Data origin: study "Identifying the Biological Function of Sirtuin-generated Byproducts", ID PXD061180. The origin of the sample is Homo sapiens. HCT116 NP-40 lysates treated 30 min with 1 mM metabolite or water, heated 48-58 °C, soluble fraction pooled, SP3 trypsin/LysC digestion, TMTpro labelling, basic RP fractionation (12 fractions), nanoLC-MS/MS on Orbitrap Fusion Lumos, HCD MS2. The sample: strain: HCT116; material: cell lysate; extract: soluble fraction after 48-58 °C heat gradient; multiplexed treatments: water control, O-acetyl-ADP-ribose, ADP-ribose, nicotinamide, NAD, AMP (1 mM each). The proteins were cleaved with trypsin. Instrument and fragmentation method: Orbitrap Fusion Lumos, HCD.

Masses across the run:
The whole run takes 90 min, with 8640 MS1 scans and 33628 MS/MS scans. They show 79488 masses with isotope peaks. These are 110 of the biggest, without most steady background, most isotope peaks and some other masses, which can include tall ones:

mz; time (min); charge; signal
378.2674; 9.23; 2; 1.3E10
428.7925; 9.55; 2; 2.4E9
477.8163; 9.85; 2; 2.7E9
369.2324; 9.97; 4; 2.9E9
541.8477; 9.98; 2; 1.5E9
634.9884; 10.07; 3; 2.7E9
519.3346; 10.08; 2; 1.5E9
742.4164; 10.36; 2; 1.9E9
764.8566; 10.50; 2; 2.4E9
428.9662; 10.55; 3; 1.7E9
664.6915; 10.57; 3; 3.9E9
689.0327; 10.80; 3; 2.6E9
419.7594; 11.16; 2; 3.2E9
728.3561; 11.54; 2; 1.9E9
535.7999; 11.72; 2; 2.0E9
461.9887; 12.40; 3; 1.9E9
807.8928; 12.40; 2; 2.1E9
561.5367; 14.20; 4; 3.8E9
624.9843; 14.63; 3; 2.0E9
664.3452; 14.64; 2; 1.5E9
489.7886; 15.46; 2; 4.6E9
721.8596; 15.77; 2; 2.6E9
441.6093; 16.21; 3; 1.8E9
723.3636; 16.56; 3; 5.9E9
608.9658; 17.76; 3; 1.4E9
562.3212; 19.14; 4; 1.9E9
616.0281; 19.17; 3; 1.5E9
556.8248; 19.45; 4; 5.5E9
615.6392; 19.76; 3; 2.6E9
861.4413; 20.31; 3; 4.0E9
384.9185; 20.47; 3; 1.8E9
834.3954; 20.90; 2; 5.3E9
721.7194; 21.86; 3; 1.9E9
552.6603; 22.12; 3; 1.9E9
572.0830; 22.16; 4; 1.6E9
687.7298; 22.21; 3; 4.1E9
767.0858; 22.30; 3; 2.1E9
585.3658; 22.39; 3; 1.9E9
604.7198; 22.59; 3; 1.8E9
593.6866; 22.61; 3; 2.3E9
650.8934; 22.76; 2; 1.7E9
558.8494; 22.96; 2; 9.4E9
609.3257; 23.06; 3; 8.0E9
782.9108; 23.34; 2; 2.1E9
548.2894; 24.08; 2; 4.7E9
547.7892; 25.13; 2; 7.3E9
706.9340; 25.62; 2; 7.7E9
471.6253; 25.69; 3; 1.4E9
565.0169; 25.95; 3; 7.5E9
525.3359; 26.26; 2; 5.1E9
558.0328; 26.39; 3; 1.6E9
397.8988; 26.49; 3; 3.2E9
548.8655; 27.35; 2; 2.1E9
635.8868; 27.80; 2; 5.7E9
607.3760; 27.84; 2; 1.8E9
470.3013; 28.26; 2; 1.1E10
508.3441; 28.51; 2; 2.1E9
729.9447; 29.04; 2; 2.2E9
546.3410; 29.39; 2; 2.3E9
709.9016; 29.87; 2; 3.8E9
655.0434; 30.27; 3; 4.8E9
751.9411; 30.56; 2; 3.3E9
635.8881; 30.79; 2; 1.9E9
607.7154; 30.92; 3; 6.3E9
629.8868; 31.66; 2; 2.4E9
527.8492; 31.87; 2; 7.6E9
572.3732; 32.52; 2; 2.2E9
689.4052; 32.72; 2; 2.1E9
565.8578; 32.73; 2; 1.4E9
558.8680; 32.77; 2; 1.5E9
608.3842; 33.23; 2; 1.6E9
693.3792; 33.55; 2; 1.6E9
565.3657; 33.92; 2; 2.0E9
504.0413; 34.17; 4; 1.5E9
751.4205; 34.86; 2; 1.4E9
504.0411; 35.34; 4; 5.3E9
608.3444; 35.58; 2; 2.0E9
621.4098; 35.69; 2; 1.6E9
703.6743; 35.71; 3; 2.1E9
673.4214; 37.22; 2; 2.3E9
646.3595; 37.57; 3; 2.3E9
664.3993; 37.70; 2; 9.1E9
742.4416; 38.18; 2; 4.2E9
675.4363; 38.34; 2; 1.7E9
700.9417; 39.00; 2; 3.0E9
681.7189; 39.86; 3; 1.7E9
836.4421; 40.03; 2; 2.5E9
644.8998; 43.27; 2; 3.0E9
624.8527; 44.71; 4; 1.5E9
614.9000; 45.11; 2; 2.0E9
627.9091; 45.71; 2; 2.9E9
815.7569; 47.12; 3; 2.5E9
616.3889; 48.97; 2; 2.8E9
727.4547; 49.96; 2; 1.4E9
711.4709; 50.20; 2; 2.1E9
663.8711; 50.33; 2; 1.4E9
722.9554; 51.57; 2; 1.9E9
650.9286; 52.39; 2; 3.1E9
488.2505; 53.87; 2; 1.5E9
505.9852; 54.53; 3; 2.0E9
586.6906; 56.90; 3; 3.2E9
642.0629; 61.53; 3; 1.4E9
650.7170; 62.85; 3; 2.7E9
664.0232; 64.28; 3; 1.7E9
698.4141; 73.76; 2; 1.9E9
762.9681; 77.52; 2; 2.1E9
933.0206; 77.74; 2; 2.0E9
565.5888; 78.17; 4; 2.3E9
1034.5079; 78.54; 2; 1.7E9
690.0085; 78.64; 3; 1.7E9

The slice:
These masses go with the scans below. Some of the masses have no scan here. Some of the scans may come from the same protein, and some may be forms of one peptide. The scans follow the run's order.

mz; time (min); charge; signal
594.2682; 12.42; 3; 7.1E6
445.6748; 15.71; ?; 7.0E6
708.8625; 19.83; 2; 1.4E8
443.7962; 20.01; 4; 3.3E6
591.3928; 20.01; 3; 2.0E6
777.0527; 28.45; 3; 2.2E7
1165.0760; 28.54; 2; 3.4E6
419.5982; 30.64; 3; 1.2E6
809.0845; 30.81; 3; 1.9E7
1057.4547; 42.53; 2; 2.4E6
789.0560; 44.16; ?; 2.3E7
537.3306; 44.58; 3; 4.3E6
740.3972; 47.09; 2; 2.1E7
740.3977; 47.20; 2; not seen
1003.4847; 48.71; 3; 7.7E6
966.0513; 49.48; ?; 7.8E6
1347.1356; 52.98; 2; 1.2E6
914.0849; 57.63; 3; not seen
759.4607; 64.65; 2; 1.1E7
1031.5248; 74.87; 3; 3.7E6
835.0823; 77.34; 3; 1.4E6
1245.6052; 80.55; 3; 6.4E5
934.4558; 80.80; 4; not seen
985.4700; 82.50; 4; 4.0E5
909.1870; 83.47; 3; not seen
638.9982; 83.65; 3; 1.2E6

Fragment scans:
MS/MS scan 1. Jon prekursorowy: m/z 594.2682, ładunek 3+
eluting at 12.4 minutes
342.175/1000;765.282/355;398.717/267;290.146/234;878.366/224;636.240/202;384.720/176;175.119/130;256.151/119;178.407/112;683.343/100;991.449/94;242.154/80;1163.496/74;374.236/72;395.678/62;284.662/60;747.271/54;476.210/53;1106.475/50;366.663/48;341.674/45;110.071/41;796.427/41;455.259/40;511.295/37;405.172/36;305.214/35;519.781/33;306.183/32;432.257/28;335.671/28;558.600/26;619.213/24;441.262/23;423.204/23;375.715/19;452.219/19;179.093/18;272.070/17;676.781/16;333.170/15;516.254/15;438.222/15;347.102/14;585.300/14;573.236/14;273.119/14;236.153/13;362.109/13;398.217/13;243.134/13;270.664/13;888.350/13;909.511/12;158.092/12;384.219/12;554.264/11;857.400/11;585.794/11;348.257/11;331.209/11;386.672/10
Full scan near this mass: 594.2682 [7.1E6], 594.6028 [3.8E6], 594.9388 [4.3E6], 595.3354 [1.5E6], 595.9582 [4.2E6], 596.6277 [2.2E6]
Assigned peaks: nothing assigned
Proposed sequence: not identified

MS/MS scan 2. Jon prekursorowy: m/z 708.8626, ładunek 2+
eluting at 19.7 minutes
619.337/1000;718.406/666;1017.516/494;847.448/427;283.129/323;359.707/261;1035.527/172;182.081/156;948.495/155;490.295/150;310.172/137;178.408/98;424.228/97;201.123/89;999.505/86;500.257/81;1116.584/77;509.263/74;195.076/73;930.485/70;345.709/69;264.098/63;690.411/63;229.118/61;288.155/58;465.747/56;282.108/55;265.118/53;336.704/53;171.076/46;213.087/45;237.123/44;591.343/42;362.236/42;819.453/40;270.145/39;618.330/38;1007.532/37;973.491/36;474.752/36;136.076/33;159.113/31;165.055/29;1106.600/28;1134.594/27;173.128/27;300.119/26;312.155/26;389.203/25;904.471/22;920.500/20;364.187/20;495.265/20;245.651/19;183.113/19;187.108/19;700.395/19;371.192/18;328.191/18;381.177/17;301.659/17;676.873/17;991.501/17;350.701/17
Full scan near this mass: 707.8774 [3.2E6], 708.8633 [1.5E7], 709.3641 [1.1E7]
Assigned peaks: 136.076 Y immonium | 159.113 SV-CO internal | 173.128 VT-CO internal | 182.081 y1 | 183.113 VT-H2O internal | 187.108 SV internal | 201.123 VT internal | 229.118 EV internal | 265.118 y2-H2O | 270.145 TSV-H2O internal | 283.129 y2 | 288.155 TSV internal | 362.236 b1 | 364.187 y3-H2O | 389.203 TSVT internal | 490.295 b2 | 591.343 a3 | 619.337 b3 | 690.411 a4 | 700.395 b4-H2O | 718.406 b4 | 819.453 a5 | 847.448 b5 | 920.500 a6 | 930.485 b6-H2O | 948.495 b6 | 1007.532 a7 | 1017.516 b7-H2O | 1035.527 b7 | 1106.600 a8 | 1116.584 b8-H2O | 1134.594 b8
Proposed sequence: [TMTpro]-GQEVETSVTY
Assignment confidence: 0.99
Competing matches: none

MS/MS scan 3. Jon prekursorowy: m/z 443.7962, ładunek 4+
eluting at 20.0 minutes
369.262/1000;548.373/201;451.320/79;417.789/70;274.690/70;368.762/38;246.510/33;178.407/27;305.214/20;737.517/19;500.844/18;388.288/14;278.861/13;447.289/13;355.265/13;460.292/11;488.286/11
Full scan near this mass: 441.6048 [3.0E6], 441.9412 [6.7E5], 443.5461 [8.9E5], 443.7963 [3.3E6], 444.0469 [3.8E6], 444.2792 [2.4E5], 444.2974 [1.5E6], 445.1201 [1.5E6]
Assigned peaks: 274.690 y2 2+ | 305.214 intact tag | 369.262 b1 2+ | 417.789 b2 2+ | 451.320 y1 | 488.286 PPPPV internal | 548.373 y2 | 737.517 b1
Proposed sequence: [TMTpro]-K[TMTpro]PPPPVPK[TMTpro]
Assignment confidence: 0.98
Competing matches: none

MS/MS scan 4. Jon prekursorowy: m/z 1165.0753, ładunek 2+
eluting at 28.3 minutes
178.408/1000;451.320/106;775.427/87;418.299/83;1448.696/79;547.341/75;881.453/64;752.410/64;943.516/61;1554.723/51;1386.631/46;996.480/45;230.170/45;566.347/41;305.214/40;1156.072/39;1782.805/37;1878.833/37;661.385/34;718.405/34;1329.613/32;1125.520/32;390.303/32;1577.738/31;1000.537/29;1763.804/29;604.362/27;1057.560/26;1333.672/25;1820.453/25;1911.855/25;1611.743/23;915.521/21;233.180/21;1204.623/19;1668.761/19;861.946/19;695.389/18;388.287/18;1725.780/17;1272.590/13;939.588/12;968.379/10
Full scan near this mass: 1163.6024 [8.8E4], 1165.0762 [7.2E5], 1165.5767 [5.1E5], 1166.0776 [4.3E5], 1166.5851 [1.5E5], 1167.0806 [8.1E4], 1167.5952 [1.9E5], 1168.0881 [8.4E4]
Assigned peaks: 305.214 intact tag | 390.303 a1 | 418.299 b1 | 451.320 y1 | 547.341 b2 | 566.347 y2 | 604.362 b3 | 661.385 b4 | 695.389 y3 | 718.405 b5 | 752.410 y4 | 775.427 b6 | 881.453 y5 | 915.521 a8 | 943.516 b8 | 996.480 y6 | 1000.537 b9 | 1057.560 b10 | 1125.520 y7 | 1156.072 prec-H2O 2+ | 1204.623 b11 | 1272.590 y8 | 1329.613 y9 | 1333.672 b12 | 1386.631 y10 | 1448.696 b13 | 1554.723 y12 | 1577.738 b14 | 1611.743 y13 | 1668.761 y14 | 1725.780 y15 | 1763.804 b16 | 1782.805 y16 | 1878.833 b17 | 1911.855 y17
Proposed sequence: [TMTpro]-LEGGGGPAGGFEDEGEDK[TMTpro]
Assignment confidence: 0.99
Competing matches: none

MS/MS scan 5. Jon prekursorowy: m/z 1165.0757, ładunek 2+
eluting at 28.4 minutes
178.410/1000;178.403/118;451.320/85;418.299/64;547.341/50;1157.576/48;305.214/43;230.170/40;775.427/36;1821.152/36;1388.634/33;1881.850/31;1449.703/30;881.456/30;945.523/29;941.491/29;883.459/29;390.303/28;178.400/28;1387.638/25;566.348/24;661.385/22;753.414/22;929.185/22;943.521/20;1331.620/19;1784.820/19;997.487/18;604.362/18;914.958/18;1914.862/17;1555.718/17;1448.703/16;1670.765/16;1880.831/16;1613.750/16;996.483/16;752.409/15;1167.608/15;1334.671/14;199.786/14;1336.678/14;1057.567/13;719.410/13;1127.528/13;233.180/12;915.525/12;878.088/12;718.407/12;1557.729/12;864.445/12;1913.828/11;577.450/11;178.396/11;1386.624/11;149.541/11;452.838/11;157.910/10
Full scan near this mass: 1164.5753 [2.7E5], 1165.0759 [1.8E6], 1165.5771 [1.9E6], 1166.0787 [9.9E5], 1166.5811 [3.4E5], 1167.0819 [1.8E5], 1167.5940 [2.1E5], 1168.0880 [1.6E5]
Same precursor as scan 4 and at about the same time. The peaks in common include that scan's b10, b13, y1, y2, y4, y5, y6 and y10.
Assigned peaks: 305.214 intact tag | 390.303 a1 | 418.299 b1 | 451.320 y1 | 547.341 b2 | 566.348 y2 | 604.362 b3 | 661.385 b4 | 718.407 b5 | 752.409 y4 | 775.427 b6 | 881.456 y5 | 915.525 a8 | 943.521 b8 | 996.483 y6 | 997.487 y6 13C | 1057.567 b10 | 1386.624 y10 | 1448.703 b13
Proposed sequence: [TMTpro]-LEGGGGPAGGFEDEGEDK[TMTpro]
Assignment confidence: 0.99
Competing matches: none

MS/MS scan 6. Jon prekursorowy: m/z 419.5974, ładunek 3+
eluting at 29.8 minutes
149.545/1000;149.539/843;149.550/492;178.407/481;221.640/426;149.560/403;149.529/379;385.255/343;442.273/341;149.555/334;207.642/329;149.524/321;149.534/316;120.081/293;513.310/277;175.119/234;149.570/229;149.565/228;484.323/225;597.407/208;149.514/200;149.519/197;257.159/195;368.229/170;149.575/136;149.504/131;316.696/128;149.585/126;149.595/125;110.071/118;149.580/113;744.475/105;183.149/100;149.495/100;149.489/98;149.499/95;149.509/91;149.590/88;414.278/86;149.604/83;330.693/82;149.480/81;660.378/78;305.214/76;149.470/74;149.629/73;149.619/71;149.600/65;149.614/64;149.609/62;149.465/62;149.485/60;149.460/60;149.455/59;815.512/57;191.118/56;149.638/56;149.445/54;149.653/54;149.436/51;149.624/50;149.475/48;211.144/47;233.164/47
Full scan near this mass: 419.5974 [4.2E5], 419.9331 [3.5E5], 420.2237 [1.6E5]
Assigned peaks: 110.071 H immonium | 120.081 F immonium | 175.119 y1 | 221.640 b1 2+ | 257.159 b2 2+ | 305.214 intact tag | 330.693 b3 2+ | 368.229 y3-NH3 | 385.255 y3 | 414.278 a1 | 442.273 b1 | 484.323 y4 | 513.310 b2 | 597.407 y5 | 660.378 b3 | 744.475 y6 | 815.512 y7
Proposed sequence: [TMTpro]-HAFIVPIR
Assignment confidence: 0.99
Competing matches: none

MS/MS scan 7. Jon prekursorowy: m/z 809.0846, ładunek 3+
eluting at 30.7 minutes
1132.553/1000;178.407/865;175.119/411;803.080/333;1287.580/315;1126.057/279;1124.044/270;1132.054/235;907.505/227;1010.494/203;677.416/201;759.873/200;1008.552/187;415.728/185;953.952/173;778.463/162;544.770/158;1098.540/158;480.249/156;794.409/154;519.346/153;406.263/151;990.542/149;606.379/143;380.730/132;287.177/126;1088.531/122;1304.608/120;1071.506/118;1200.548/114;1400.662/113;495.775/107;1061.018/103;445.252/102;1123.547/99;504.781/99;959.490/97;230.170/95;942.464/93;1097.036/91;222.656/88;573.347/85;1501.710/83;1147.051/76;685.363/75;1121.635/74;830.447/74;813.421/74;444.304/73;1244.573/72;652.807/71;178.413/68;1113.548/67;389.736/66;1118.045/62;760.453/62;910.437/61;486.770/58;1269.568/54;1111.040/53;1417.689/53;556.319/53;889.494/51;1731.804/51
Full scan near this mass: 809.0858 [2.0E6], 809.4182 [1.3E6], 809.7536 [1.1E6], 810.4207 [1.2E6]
Assigned peaks: 175.119 y1 | 222.656 y3 2+ | 287.177 y4 2+ | 406.263 b1 | 415.728 y6 2+ | 444.304 y3 | 480.249 y7 2+ | 519.346 b2 | 544.770 y8 2+ | 556.319 y4-NH3 | 573.347 y4 | 606.379 b3 | 652.807 y10 2+ | 677.416 b4 | 685.363 y5-NH3 | 759.873 y12 2+ | 760.453 b5-H2O | 778.463 b5 | 803.080 prec-H2O 3+ | 813.421 y6-NH3 | 830.447 y6 | 889.494 b6-H2O | 907.505 b6 | 910.437 y15 2+ | 942.464 y7-NH3 | 953.952 y16 2+ | 959.490 y7 | 990.542 b7-H2O | 1008.552 b7 | 1010.494 y17 2+ | 1071.506 y8-NH3 | 1088.531 y8 | 1121.635 b8 | 1126.057 b17 2+ | 1200.548 y9-NH3 | 1287.580 y10-NH3 | 1304.608 y10 | 1400.662 y11-NH3 | 1417.689 y11 | 1501.710 y12-NH3 | 1731.804 y14-NH3
Proposed sequence: [TMTpro]-TISATETLSEEEQEELRR
Assignment confidence: 0.99
Competing matches: none

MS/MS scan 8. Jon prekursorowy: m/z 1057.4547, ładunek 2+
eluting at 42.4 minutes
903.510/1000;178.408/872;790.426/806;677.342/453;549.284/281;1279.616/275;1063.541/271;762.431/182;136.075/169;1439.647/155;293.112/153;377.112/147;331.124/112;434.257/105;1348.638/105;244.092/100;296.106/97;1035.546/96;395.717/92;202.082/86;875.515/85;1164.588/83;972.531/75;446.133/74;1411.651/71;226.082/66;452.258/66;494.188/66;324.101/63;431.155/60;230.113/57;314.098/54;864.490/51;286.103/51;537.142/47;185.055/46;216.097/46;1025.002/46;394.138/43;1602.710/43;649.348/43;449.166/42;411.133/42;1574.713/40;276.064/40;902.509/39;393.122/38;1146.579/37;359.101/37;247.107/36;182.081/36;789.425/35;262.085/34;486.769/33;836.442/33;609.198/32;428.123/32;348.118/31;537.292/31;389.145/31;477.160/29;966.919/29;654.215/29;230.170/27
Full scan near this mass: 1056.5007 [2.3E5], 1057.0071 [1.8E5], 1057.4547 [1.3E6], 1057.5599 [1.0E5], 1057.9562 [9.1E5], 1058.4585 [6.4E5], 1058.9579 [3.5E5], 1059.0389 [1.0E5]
Assigned peaks: 136.075 Y immonium | 182.081 y1 | 202.082 SN internal | 216.097 DQ-CO internal | 244.092 DQ internal | 262.085 C[Carbamidomethyl]T internal | 276.064 DC[Carbamidomethyl] internal | 293.112 y2-H2O | 296.106 C[Carbamidomethyl]Y-CO internal | 324.101 C[Carbamidomethyl]Y internal | 331.124 SNE internal | 359.101 C[Carbamidomethyl]TD-H2O internal | 377.112 C[Carbamidomethyl]TD internal | 393.122 C[Carbamidomethyl]YS-H2O internal | 411.133 C[Carbamidomethyl]YS internal | 434.257 b1 | 494.188 y4-H2O | 537.142 C[Carbamidomethyl]TDC[Carbamidomethyl] internal | 549.284 b2 | 649.348 a3 | 677.342 b3 | 762.431 a4 | 790.426 b4 | 875.515 a5 | 903.510 b5 | 1035.546 a6 | 1063.541 b6 | 1146.579 b7-H2O | 1164.588 b7 | 1279.616 b8 | 1411.651 a9 | 1439.647 b9 | 1574.713 a10 | 1602.710 b10
Proposed sequence: [TMTpro]-EDQLLC[Carbamidomethyl]TDC[Carbamidomethyl]YSNEY
Assignment confidence: 0.99
Competing matches: none

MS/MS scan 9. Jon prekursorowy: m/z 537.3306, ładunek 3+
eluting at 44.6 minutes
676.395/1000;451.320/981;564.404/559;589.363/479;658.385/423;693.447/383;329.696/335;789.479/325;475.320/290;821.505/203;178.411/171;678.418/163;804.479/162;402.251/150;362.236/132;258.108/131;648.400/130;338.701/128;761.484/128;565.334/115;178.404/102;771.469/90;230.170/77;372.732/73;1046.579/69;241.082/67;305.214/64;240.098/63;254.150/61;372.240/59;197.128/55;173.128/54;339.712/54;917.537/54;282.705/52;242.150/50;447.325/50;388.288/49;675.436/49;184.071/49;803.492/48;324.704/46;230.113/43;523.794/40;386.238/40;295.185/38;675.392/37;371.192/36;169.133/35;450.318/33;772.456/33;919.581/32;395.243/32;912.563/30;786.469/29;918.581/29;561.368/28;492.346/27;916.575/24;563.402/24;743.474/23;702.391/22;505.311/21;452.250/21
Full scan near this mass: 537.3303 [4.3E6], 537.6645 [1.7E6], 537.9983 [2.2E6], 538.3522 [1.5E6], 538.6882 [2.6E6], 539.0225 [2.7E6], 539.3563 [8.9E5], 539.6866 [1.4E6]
Assigned peaks: 230.113 QE-CO internal | 240.098 QE-H2O internal | 242.150 LQ internal | 258.108 QE internal | 282.705 y2 2+ | 305.214 intact tag | 362.236 b1 | 371.192 LQE internal | 402.251 y4-H2O 2+ | 447.325 a2 | 451.320 y1 | 475.320 b2 | 561.368 a3 | 564.404 y2 | 589.363 b3 | 648.400 a4 | 658.385 b4-H2O | 675.436 y3-H2O | 676.395 b4 | 693.447 y3 | 761.484 a5 | 771.469 b5-H2O | 772.456 b5-NH3 | 789.479 b5 | 803.492 y4-H2O | 804.479 y4-NH3 | 821.505 y4 | 916.575 y5-H2O | 917.537 b6 | 1046.579 b7
Proposed sequence: [TMTpro]-GINSLQELK[TMTpro]
Assignment confidence: 0.99
Competing matches: none

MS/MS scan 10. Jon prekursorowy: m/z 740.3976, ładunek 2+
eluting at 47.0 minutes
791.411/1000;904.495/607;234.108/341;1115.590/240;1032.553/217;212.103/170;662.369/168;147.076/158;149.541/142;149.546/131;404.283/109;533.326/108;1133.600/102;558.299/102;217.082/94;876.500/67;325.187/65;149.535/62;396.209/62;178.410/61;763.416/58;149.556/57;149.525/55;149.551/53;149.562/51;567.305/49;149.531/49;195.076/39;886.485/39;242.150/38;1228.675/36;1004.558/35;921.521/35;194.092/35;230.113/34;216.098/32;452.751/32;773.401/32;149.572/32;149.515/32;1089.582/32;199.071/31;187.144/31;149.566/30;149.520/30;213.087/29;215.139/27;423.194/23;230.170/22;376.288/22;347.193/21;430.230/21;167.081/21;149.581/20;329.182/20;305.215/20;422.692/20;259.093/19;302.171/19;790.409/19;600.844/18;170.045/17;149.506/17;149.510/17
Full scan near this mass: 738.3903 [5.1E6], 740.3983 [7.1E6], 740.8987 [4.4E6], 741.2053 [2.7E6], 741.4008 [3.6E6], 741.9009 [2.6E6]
Assigned peaks: 147.076 y1 | 187.144 TL-CO internal | 212.103 QT-H2O internal | 215.139 TL internal | 216.098 y2-H2O | 217.082 y2-NH3 | 230.113 QT internal | 234.108 y2 | 242.150 IQ internal | 259.093 EE internal | 302.171 TLS internal | 305.215 intact tag | 329.182 y3-H2O | 347.193 y3 | 376.288 a1 | 404.283 b1 | 430.230 y4-H2O | 533.326 b2 | 662.369 b3 | 763.416 a4 | 773.401 b4-H2O | 791.411 b4 | 876.500 a5 | 886.485 b5-H2O | 904.495 b5 | 1004.558 a6 | 1032.553 b6 | 1115.590 b7-H2O | 1133.600 b7 | 1228.675 b8-H2O
Proposed sequence: [TMTpro]-VEEEIQTLSQ
Assignment confidence: 0.99
Competing matches: none

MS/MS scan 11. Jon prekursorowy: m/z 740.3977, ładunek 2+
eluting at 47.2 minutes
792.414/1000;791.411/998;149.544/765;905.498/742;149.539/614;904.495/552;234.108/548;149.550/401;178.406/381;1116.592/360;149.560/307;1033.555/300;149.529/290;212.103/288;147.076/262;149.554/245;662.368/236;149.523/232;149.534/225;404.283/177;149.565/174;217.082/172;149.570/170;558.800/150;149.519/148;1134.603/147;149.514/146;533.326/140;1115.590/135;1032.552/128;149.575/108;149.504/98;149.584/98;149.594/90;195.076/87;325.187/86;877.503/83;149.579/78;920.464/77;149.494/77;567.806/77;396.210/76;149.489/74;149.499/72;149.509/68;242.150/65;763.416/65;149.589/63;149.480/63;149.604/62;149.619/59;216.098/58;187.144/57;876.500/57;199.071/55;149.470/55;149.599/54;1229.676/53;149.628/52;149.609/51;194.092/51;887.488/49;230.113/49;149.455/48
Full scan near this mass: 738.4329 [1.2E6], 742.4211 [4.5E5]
The same precursor as scan 10 and at about the same time. Recurring here: scan 10's b1, b2, b3, b4, b5, b6, y1 and y2.
Assigned peaks: 147.076 y1 | 216.098 y2-H2O | 217.082 y2-NH3 | 234.108 y2 | 404.283 b1 | 533.326 b2 | 662.368 b3 | 763.416 a4 | 791.411 b4 | 792.414 b4 13C | 876.500 a5 | 904.495 b5 | 1032.552 b6 | 1115.590 b7-H2O
Proposed sequence: [TMTpro]-VEEEIQTLSQ
Assignment confidence: 0.99
Competing matches: none

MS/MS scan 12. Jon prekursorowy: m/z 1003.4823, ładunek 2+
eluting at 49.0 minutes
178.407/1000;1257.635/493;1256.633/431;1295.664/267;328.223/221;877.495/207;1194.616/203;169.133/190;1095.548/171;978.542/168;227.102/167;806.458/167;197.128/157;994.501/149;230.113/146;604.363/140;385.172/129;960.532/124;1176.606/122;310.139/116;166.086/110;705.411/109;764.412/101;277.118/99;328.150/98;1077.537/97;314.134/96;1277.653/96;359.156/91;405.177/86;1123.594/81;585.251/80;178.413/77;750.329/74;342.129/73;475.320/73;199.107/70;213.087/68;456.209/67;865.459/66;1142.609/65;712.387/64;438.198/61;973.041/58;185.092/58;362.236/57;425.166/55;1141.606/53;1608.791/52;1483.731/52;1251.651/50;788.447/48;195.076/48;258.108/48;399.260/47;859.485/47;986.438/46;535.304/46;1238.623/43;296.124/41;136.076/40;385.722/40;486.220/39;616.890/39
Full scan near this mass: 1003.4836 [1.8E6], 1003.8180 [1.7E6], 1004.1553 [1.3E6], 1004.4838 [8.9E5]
Assigned peaks: 136.076 Y immonium | 166.086 y1 | 277.118 y2-H2O | 310.139 PET-H2O internal | 328.150 PET internal | 342.129 DPE internal | 359.156 ETQ internal | 362.236 b1 | 405.177 y3-H2O | 456.209 PETQ internal | 475.320 b2 | 585.251 PETQE internal | 604.363 b3 | 705.411 b4 | 750.329 y6 | 788.447 b5-H2O | 806.458 b5 | 859.485 b6-H2O | 877.495 b6 | 960.532 b7-H2O | 978.542 b7 | 1123.594 b8-H2O | 1141.606 b8 | 1142.609 b8 13C | 1238.623 b9-H2O | 1256.633 b9 | 1257.635 b9 13C
Proposed sequence: [TMTpro]-GLETTATYDPETQEF
Assignment confidence: 0.99
Competing matches: none

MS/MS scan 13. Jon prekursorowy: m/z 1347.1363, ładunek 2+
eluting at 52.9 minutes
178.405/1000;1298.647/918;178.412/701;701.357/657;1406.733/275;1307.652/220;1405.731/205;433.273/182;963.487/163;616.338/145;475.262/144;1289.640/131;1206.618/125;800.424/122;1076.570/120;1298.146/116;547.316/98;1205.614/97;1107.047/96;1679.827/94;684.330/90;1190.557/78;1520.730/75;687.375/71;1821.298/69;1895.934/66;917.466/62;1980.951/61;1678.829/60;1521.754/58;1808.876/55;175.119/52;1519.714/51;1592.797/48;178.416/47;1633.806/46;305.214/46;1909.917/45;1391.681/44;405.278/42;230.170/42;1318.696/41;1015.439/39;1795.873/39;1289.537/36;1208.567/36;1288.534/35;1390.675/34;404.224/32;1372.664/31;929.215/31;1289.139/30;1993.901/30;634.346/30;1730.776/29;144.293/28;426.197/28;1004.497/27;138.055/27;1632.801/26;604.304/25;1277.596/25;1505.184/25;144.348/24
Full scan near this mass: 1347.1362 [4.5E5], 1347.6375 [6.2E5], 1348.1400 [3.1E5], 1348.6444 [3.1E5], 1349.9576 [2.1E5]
Assigned peaks: 175.119 y1 | 305.214 intact tag | 404.224 y3 | 405.278 a1 | 426.197 PEAQ internal | 433.273 b1 | 475.262 y4 | 547.316 b2 | 604.304 y5 | 616.338 b3-H3PO4 | 684.330 y6-NH3 | 687.375 b4-H3PO4 | 701.357 y6 | 800.424 y7 | 917.466 b6-H3PO4 | 963.487 y8 | 1004.497 b7-H3PO4 | 1015.439 b6 | 1076.570 y9 | 1190.557 b9-H3PO4 | 1205.614 y10 | 1206.618 y10 13C | 1277.596 b10-H3PO4 | 1288.534 b9 | 1289.537 b9 13C | 1298.146 prec-H3PO4 2+ | 1318.696 y11 | 1390.675 b11-H3PO4 | 1391.681 b11-H3PO4 13C | 1405.731 y12 | 1406.733 y12 13C | 1519.714 b12-H3PO4 | 1520.730 b12-H3PO4 13C | 1632.801 b13-H3PO4 | 1633.806 b13-H3PO4 13C | 1678.829 y15 | 1679.827 y15 13C | 1730.776 b13 | 1795.873 b14-H3PO4
Proposed sequence: [TMTpro]-QNS[Phospho]ATESADSIEIYVPEAQTR
Assignment confidence: 0.70
Competing matches: [TMTpro]-QNSAT[Phospho]ESADSIEIYVPEAQTR (0.25)
The doubt is over which residue is modified.

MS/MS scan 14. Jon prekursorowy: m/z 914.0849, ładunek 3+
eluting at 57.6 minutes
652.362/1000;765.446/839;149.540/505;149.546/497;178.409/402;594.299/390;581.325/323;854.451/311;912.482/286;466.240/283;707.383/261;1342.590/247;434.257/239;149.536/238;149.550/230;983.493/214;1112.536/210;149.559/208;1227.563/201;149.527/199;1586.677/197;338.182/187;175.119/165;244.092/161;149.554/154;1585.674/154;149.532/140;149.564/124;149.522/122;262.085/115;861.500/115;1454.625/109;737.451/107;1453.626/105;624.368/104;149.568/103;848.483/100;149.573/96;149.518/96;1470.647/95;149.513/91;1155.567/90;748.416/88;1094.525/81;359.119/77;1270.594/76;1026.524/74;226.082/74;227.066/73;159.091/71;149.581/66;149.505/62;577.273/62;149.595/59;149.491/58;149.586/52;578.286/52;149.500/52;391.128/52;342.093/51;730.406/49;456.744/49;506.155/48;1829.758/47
Assigned peaks: 175.119 y1 | 226.082 NE-H2O internal | 244.092 NE internal | 262.085 M[Oxidation]N internal | 338.182 y2 | 359.119 NED internal | 391.128 M[Oxidation]NE internal | 434.257 b1 | 466.240 y3 | 506.155 M[Oxidation]NED internal | 577.273 y4-NH3 | 581.325 b2 | 594.299 y4 | 624.368 a3 | 652.362 b3 | 707.383 y5 | 737.451 a4 | 765.446 b4 | 848.483 b5-CH4SO | 854.451 y6 | 912.482 b5 | 983.493 y7 | 1026.524 b6 | 1094.525 y8-H2O | 1112.536 y8 | 1155.567 b7 | 1227.563 y9 | 1270.594 b8 | 1342.590 y10 | 1453.626 y11-NH3 | 1454.625 y11-NH3 13C | 1470.647 y11 | 1585.674 y12 | 1586.677 y12 13C
Proposed sequence: [TMTpro]-EFAIM[Oxidation]NEDQDDEEFLQQYR
Assignment confidence: 0.99
Competing matches: none

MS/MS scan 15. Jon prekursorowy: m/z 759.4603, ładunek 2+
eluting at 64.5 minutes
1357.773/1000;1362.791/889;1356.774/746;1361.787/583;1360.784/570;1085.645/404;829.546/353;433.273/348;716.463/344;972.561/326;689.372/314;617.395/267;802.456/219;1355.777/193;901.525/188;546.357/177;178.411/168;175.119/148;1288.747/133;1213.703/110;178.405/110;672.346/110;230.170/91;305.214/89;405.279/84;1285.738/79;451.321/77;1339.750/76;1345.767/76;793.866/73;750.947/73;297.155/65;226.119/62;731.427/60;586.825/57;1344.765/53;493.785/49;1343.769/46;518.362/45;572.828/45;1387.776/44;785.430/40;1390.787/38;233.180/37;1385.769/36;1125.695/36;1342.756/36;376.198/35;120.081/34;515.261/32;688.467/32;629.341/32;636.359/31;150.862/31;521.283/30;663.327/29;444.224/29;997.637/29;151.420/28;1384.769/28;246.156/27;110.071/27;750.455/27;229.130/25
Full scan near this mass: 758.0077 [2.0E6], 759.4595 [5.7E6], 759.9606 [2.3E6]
Assigned peaks: 120.081 F immonium | 175.119 y1 | 226.119 PAG internal | 229.130 y2-NH3 | 246.156 y2 | 297.155 PAGA internal | 305.214 intact tag | 376.198 y3-NH3 | 405.279 a1 | 433.273 b1 | 444.224 PAGAF internal | 515.261 PAGAFA internal | 518.362 a2 | 521.283 y5 | 546.357 b2 | 617.395 b3 | 672.346 y7-NH3 | 688.467 a4 | 689.372 y7 | 716.463 b4 | 750.455 prec-H2O 2+ | 750.947 prec-NH3 2+ | 785.430 y8-NH3 | 802.456 y8 | 829.546 b5 | 901.525 y9 | 972.561 y10 | 997.637 b7 | 1085.645 y11 | 1125.695 b9
Proposed sequence: [TMTpro]-QLAVLPAGAFAR
Assignment confidence: 0.99
Competing matches: none

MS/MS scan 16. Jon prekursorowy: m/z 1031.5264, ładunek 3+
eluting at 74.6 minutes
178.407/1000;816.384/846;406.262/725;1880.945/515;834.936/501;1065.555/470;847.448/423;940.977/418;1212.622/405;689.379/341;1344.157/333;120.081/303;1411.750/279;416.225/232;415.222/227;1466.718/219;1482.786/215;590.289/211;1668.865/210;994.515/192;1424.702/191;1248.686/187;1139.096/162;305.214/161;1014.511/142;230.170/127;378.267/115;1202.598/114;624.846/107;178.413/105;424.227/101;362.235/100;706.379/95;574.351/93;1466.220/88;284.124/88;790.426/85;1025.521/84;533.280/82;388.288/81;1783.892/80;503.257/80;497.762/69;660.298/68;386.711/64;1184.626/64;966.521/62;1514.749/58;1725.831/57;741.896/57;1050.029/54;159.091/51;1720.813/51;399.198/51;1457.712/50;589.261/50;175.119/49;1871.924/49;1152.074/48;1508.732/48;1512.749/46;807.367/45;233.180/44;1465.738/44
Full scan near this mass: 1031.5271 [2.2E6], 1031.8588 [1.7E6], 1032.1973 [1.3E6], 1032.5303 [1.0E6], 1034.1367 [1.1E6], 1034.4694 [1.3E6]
Assigned peaks: 120.081 F immonium | 159.091 W immonium | 175.119 y1 | 284.124 PAD internal | 305.214 intact tag | 378.267 a1 | 399.198 y4-NH3 | 406.262 b1 | 416.225 y4 | 503.257 y5 | 574.351 b3 | 589.261 PADTGF internal | 590.289 y6 | 624.846 y9 2+ | 689.379 b4 | 706.379 y10 2+ | 741.896 y11 2+ | 790.426 b5 | 816.384 y8 | 834.936 y12 2+ | 847.448 b6 | 940.977 y14 2+ | 966.521 a7 | 994.515 b7 | 1014.511 y15 2+ | 1025.521 prec-H2O 3+ | 1050.029 y16 2+ | 1065.555 b8 | 1139.096 b15 2+ | 1152.074 y18 2+ | 1184.626 a9 | 1202.598 y19 2+ | 1212.622 b9 | 1248.686 y9 | 1344.157 y22 2+ | 1411.750 y10 | 1424.702 b11 | 1482.786 y11 | 1668.865 y12 | 1783.892 y13 | 1880.945 y14
Proposed sequence: [TMTpro]-TPADTGFAFPDWAYK[TMTpro]PESSPGSR
Assignment confidence: 0.99
Competing matches: none

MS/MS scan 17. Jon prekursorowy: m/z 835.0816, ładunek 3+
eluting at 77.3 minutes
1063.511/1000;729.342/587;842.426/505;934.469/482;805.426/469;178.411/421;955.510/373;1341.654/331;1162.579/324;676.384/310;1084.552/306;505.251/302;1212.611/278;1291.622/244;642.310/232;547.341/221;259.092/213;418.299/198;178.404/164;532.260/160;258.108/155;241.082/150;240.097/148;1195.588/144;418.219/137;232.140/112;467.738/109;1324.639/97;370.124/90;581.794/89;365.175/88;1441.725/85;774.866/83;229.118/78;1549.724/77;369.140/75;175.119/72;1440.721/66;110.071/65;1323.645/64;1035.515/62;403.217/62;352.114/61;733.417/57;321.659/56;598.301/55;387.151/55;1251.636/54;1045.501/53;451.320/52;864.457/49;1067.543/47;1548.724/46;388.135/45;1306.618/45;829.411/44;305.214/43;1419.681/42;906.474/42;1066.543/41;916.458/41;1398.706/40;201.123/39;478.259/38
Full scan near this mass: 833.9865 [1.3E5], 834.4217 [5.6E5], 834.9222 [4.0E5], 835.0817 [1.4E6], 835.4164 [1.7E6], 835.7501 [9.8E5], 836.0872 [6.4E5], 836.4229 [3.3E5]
Assigned peaks: 110.071 H immonium | 175.119 y1 | 201.123 LS internal | 229.118 EV internal | 232.140 y2 | 240.097 EQ-H2O internal | 241.082 EE-H2O internal | 258.108 EQ internal | 259.092 EE internal | 305.214 intact tag | 321.659 y5 2+ | 365.175 y6 2+ | 369.140 EQE-H2O internal | 370.124 EEE-H2O internal | 387.151 EQE internal | 388.135 EEE internal | 418.219 y3 | 418.299 b1 | 478.259 y8 2+ | 505.251 y4 | 547.341 b2 | 598.301 y10-NH3 2+ | 642.310 y5 | 676.384 b3 | 729.342 y6 | 805.426 b4 | 829.411 prec-NH3 3+ | 842.426 y7 | 906.474 a5 | 916.458 b5-H2O | 934.469 b5 | 955.510 y8 | 1035.515 a6 | 1045.501 b6-H2O | 1063.511 b6 | 1066.543 y9-H2O | 1067.543 y9-H2O 13C | 1084.552 y9 | 1162.579 b7 | 1195.588 y10-NH3 | 1212.611 y10 | 1291.622 b8 | 1323.645 y11-H2O | 1324.639 y11-NH3 | 1341.654 y11 | 1419.681 b9 | 1440.721 y12 | 1441.725 y12 13C | 1548.724 b10 | 1549.724 b10 13C
Proposed sequence: [TMTpro]-IEEEEEVEQELLSHSWGR
Assignment confidence: 0.99
Competing matches: none

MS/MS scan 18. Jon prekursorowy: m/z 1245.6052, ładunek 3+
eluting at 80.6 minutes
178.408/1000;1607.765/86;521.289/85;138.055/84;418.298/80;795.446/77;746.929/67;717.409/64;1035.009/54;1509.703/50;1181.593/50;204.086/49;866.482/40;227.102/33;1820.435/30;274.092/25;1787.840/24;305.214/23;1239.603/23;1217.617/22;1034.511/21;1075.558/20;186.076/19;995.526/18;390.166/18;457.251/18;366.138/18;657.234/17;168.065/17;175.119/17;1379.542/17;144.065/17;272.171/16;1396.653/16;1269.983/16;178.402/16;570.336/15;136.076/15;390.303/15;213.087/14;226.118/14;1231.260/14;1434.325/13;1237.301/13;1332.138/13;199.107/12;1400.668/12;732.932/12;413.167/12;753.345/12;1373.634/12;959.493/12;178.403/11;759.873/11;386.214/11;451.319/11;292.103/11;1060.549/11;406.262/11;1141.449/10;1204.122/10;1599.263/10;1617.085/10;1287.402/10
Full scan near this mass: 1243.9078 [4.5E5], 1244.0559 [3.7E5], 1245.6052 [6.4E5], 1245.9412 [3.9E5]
Compared with scan 7, the neutral mass is about 1309.56 Da heavier. The peaks in common include that scan's b1, y1, y7 and y12 2+.
Assigned peaks: 175.119 y1 | 305.214 intact tag | 406.262 b1 | 521.289 b2 | 717.409 b4 | 759.873 y12 2+ | 959.493 y7 | 1181.593 y21 2+ | 1239.603 prec-H2O 3+ | 1332.138 y24 2+ | 1373.634 b10 | 1396.653 y25 2+ | 1400.668 y11-NH3 | 1509.703 y27 2+ | 1599.263 y29-NH3 2+ | 1607.765 y29 2+
Proposed sequence: [TMTpro]-TDPVPEEGEDVAATISATETLSEEEQEELRR
Assignment confidence: 0.90
Competing matches: none

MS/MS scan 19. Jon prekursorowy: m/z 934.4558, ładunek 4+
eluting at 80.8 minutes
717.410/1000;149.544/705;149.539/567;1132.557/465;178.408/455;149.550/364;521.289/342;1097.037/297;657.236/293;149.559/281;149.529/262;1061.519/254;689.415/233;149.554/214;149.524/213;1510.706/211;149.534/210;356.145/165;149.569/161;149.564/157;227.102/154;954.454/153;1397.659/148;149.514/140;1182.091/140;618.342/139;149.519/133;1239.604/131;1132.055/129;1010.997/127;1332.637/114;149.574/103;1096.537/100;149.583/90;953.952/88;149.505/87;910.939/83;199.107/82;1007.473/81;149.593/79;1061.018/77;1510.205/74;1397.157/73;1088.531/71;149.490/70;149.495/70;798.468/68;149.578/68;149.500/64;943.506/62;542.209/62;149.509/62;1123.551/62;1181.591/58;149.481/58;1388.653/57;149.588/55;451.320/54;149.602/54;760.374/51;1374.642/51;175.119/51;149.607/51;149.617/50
Same neutral mass as scan 18, in a different charge state and at about the same time. Shared peaks include scan 18's b2, b4, y1 and y21 2+.
Assigned peaks: 175.119 y1 | 356.145 PEE internal | 521.289 b2 | 542.209 PEEGE internal | 618.342 b3 | 657.236 PEEGED internal | 689.415 a4 | 717.410 b4 | 943.506 b6 | 953.952 y16 2+ | 954.454 y16 2+ 13C | 1061.018 y18 2+ | 1088.531 y8 | 1096.537 y19 2+ | 1123.551 y20-NH3 2+ | 1132.055 y20 2+ | 1181.591 y21 2+ | 1182.091 y21 2+ 13C
Proposed sequence: [TMTpro]-TDPVPEEGEDVAATISATETLSEEEQEELRR
Assignment confidence: 0.90
Competing matches: none

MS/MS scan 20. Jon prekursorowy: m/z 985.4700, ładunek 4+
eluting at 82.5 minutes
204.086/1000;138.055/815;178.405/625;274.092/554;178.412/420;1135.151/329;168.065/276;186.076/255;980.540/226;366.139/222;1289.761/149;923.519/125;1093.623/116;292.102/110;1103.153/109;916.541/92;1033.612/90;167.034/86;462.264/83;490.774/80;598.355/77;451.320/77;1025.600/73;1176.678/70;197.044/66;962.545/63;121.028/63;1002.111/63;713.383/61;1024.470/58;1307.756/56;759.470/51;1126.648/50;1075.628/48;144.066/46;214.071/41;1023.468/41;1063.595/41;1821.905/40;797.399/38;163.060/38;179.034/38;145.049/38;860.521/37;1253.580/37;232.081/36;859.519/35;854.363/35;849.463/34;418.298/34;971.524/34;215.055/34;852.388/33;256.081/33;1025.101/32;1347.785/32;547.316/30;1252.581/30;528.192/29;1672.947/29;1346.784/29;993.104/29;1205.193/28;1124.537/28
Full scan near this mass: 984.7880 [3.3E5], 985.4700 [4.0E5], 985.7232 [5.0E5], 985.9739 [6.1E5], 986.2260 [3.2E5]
Assigned peaks: 138.055 ox HexNAc fragment | 144.066 ox HexNAc fragment | 168.065 ox HexNAc-2H2O | 186.076 ox HexNAc-H2O | 204.086 ox HexNAc | 274.092 ox NeuAc-H2O | 292.102 ox NeuAc | 366.139 ox HexHexNAc | 418.298 b1 | 451.320 y1 | 462.264 y5 2+ | 490.774 y6 2+ | 528.192 ox Hex2HexNAc | 547.316 y7 2+ | 598.355 y2 | 713.383 y3 | 759.470 b4 | 859.519 y5-CH4SO | 860.521 b5 | 916.541 y6-CH4SO | 923.519 y5 | 980.540 y6 | 1033.612 Y0 2+ | 1093.623 y7 | 1135.151 Y1 2+ | 1307.756 y9
Proposed sequence: [TMTpro]-LNN[Glycan:HexNAc3Hex6NeuAc1]ITIIGPLDM[Oxidation]K[TMTpro]
Assignment confidence: 0.90
Competing matches: none

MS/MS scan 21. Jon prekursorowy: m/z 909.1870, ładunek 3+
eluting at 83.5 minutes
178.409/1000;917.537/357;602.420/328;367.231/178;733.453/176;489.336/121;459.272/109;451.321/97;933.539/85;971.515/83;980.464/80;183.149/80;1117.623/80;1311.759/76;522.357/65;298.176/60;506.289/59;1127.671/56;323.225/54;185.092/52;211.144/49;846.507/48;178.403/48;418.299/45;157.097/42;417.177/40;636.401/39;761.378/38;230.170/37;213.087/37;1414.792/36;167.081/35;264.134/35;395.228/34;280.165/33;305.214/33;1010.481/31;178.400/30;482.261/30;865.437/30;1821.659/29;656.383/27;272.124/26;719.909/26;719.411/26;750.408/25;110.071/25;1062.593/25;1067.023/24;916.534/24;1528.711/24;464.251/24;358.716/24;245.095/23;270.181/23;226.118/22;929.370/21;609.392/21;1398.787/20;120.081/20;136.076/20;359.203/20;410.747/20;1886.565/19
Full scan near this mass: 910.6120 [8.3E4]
Assigned peaks: 157.097 SP-CO internal | 167.081 SP-H2O internal | 183.149 LP-CO internal | 185.092 SP internal | 211.144 LP internal | 245.095 PM[Oxidation] internal | 272.124 SPS internal | 280.165 SPL-H2O internal | 298.176 SPL internal | 305.214 intact tag | 358.716 y4-NH3 2+ | 367.231 y4 2+ | 395.228 PSPL internal | 410.747 y5 2+ | 418.299 b1 | 451.321 y1 | 459.272 y6 2+ | 482.261 PSPLS internal | 489.336 b2 | 522.357 y2 | 602.420 b3 | 636.401 y3 | 656.383 y10 2+ | 733.453 y4 | 846.507 b5 | 917.537 y6 | 933.539 b6 | 1117.623 b8 | 1127.671 y8 | 1311.759 y10 | 1398.787 y11 | 1414.792 b11
Proposed sequence: [TMTpro]-LALPM[Oxidation]SPSPLSPSPIPSPNAK[TMTpro]
Assignment confidence: 0.99
Competing matches: none

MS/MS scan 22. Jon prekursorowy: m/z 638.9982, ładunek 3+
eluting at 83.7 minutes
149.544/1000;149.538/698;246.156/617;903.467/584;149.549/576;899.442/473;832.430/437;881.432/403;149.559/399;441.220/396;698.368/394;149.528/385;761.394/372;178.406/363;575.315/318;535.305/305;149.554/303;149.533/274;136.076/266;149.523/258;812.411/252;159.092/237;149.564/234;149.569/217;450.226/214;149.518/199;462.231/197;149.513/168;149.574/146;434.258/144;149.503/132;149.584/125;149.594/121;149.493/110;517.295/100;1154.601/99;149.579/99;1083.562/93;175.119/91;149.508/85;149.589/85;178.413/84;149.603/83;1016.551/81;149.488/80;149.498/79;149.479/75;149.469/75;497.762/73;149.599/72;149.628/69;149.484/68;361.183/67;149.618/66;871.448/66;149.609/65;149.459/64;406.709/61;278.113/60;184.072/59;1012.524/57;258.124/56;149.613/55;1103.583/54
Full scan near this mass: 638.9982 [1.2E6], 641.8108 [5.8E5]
Assigned peaks: 136.076 Y immonium | 159.092 W immonium | 175.119 y1 | 246.156 y2 | 258.124 AW internal | 278.113 YN internal | 361.183 y3 | 434.258 b1 | 462.231 y4 | 517.295 b2-H2O | 535.305 b2 | 575.315 y5 | 698.368 b3 | 761.394 y6 | 812.411 b4 | 832.430 y7 | 871.448 a5 | 881.432 b5-H2O | 899.442 b5 | 903.467 y8 | 1012.524 b6 | 1016.551 y9 | 1083.562 b7 | 1103.583 y10 | 1154.601 b8
Proposed sequence: [TMTpro]-ETYNSLAAWLTDAR
Assignment confidence: 0.99
Competing matches: none

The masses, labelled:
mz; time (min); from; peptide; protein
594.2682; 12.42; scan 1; unlabelled; -
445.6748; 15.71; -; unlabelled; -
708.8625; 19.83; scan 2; [TMTpro]-GQEVETSVTY; CYB5B
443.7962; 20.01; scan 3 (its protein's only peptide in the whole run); [TMTpro]-K[TMTpro]PPPPVPK[TMTpro]; DLGAP4 (rests on one peptide)
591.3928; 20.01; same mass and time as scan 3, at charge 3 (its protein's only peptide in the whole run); [TMTpro]-K[TMTpro]PPPPVPK[TMTpro]; DLGAP4 (rests on one peptide)
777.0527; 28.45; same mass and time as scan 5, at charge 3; [TMTpro]-LEGGGGPAGGFEDEGEDK[TMTpro]; ERF
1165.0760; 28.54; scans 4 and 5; [TMTpro]-LEGGGGPAGGFEDEGEDK[TMTpro]; ERF
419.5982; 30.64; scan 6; [TMTpro]-HAFIVPIR; ACOX1 (or a close relative)
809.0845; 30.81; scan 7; [TMTpro]-TISATETLSEEEQEELRR; TPD52
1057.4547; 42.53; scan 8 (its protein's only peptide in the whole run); [TMTpro]-EDQLLC[Carbamidomethyl]TDC[Carbamidomethyl]YSNEY; FHL2 (rests on one peptide)
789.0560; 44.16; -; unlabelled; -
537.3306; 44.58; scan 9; [TMTpro]-GINSLQELK[TMTpro]; TPD52
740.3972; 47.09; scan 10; [TMTpro]-VEEEIQTLSQ; TPD52
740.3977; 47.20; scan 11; [TMTpro]-VEEEIQTLSQ; TPD52
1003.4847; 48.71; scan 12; [TMTpro]-GLETTATYDPETQEF; ACOX1
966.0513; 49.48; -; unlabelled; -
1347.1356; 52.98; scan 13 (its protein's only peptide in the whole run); [TMTpro]-QNS[Phospho]ATESADSIEIYVPEAQTR (site uncertain); DLGAP4 (rests on one peptide)
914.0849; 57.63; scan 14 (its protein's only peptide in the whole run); [TMTpro]-EFAIM[Oxidation]NEDQDDEEFLQQYR; PDCL (rests on one peptide)
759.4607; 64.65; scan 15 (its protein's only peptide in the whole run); [TMTpro]-QLAVLPAGAFAR; TPBG (rests on one peptide)
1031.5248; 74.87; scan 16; [TMTpro]-TPADTGFAFPDWAYK[TMTpro]PESSPGSR; ERF
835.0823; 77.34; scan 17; [TMTpro]-IEEEEEVEQELLSHSWGR; PRAG1
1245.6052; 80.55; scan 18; [TMTpro]-TDPVPEEGEDVAATISATETLSEEEQEELRR; TPD52
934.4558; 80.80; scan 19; [TMTpro]-TDPVPEEGEDVAATISATETLSEEEQEELRR; TPD52
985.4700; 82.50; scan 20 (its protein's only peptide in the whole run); [TMTpro]-LNN[Glycan:HexNAc3Hex6NeuAc1]ITIIGPLDM[Oxidation]K[TMTpro]; TMEM106B (rests on one peptide)
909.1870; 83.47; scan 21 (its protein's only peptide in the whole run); [TMTpro]-LALPM[Oxidation]SPSPLSPSPIPSPNAK[TMTpro]; TNFRSF21 (rests on one peptide)
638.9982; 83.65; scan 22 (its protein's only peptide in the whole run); [TMTpro]-ETYNSLAAWLTDAR; RAB4B (rests on one peptide)

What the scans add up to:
- Scans 3 and 13: 2 peptides of Disks large-associated protein 4 (DLGAP4, Q9Y2H0). These scans cover residues 924-931 and 971-991 of its 992 residues.
- Scans 4, 5 and 16: 2 peptides of ETS domain-containing transcription factor ERF (ERF, P50548). These scans cover residues 3-25 and 494-511 of its 548 residues.
- Scans 6 and 12: 2 peptides of Peroxisomal acyl-coenzyme A oxidase 1 (ACOX1, Q15067). These scans cover residues 149-163 and 203-210 of its 660 residues. 1 of the peptides could also come from a close relative.
- Scans 7, 9, 10, 11, 18 and 19: 4 peptides of Tumor protein D52 (TPD52, P55327). These scans cover residues 51-81, 86-95 and 112-120 of its 224 residues.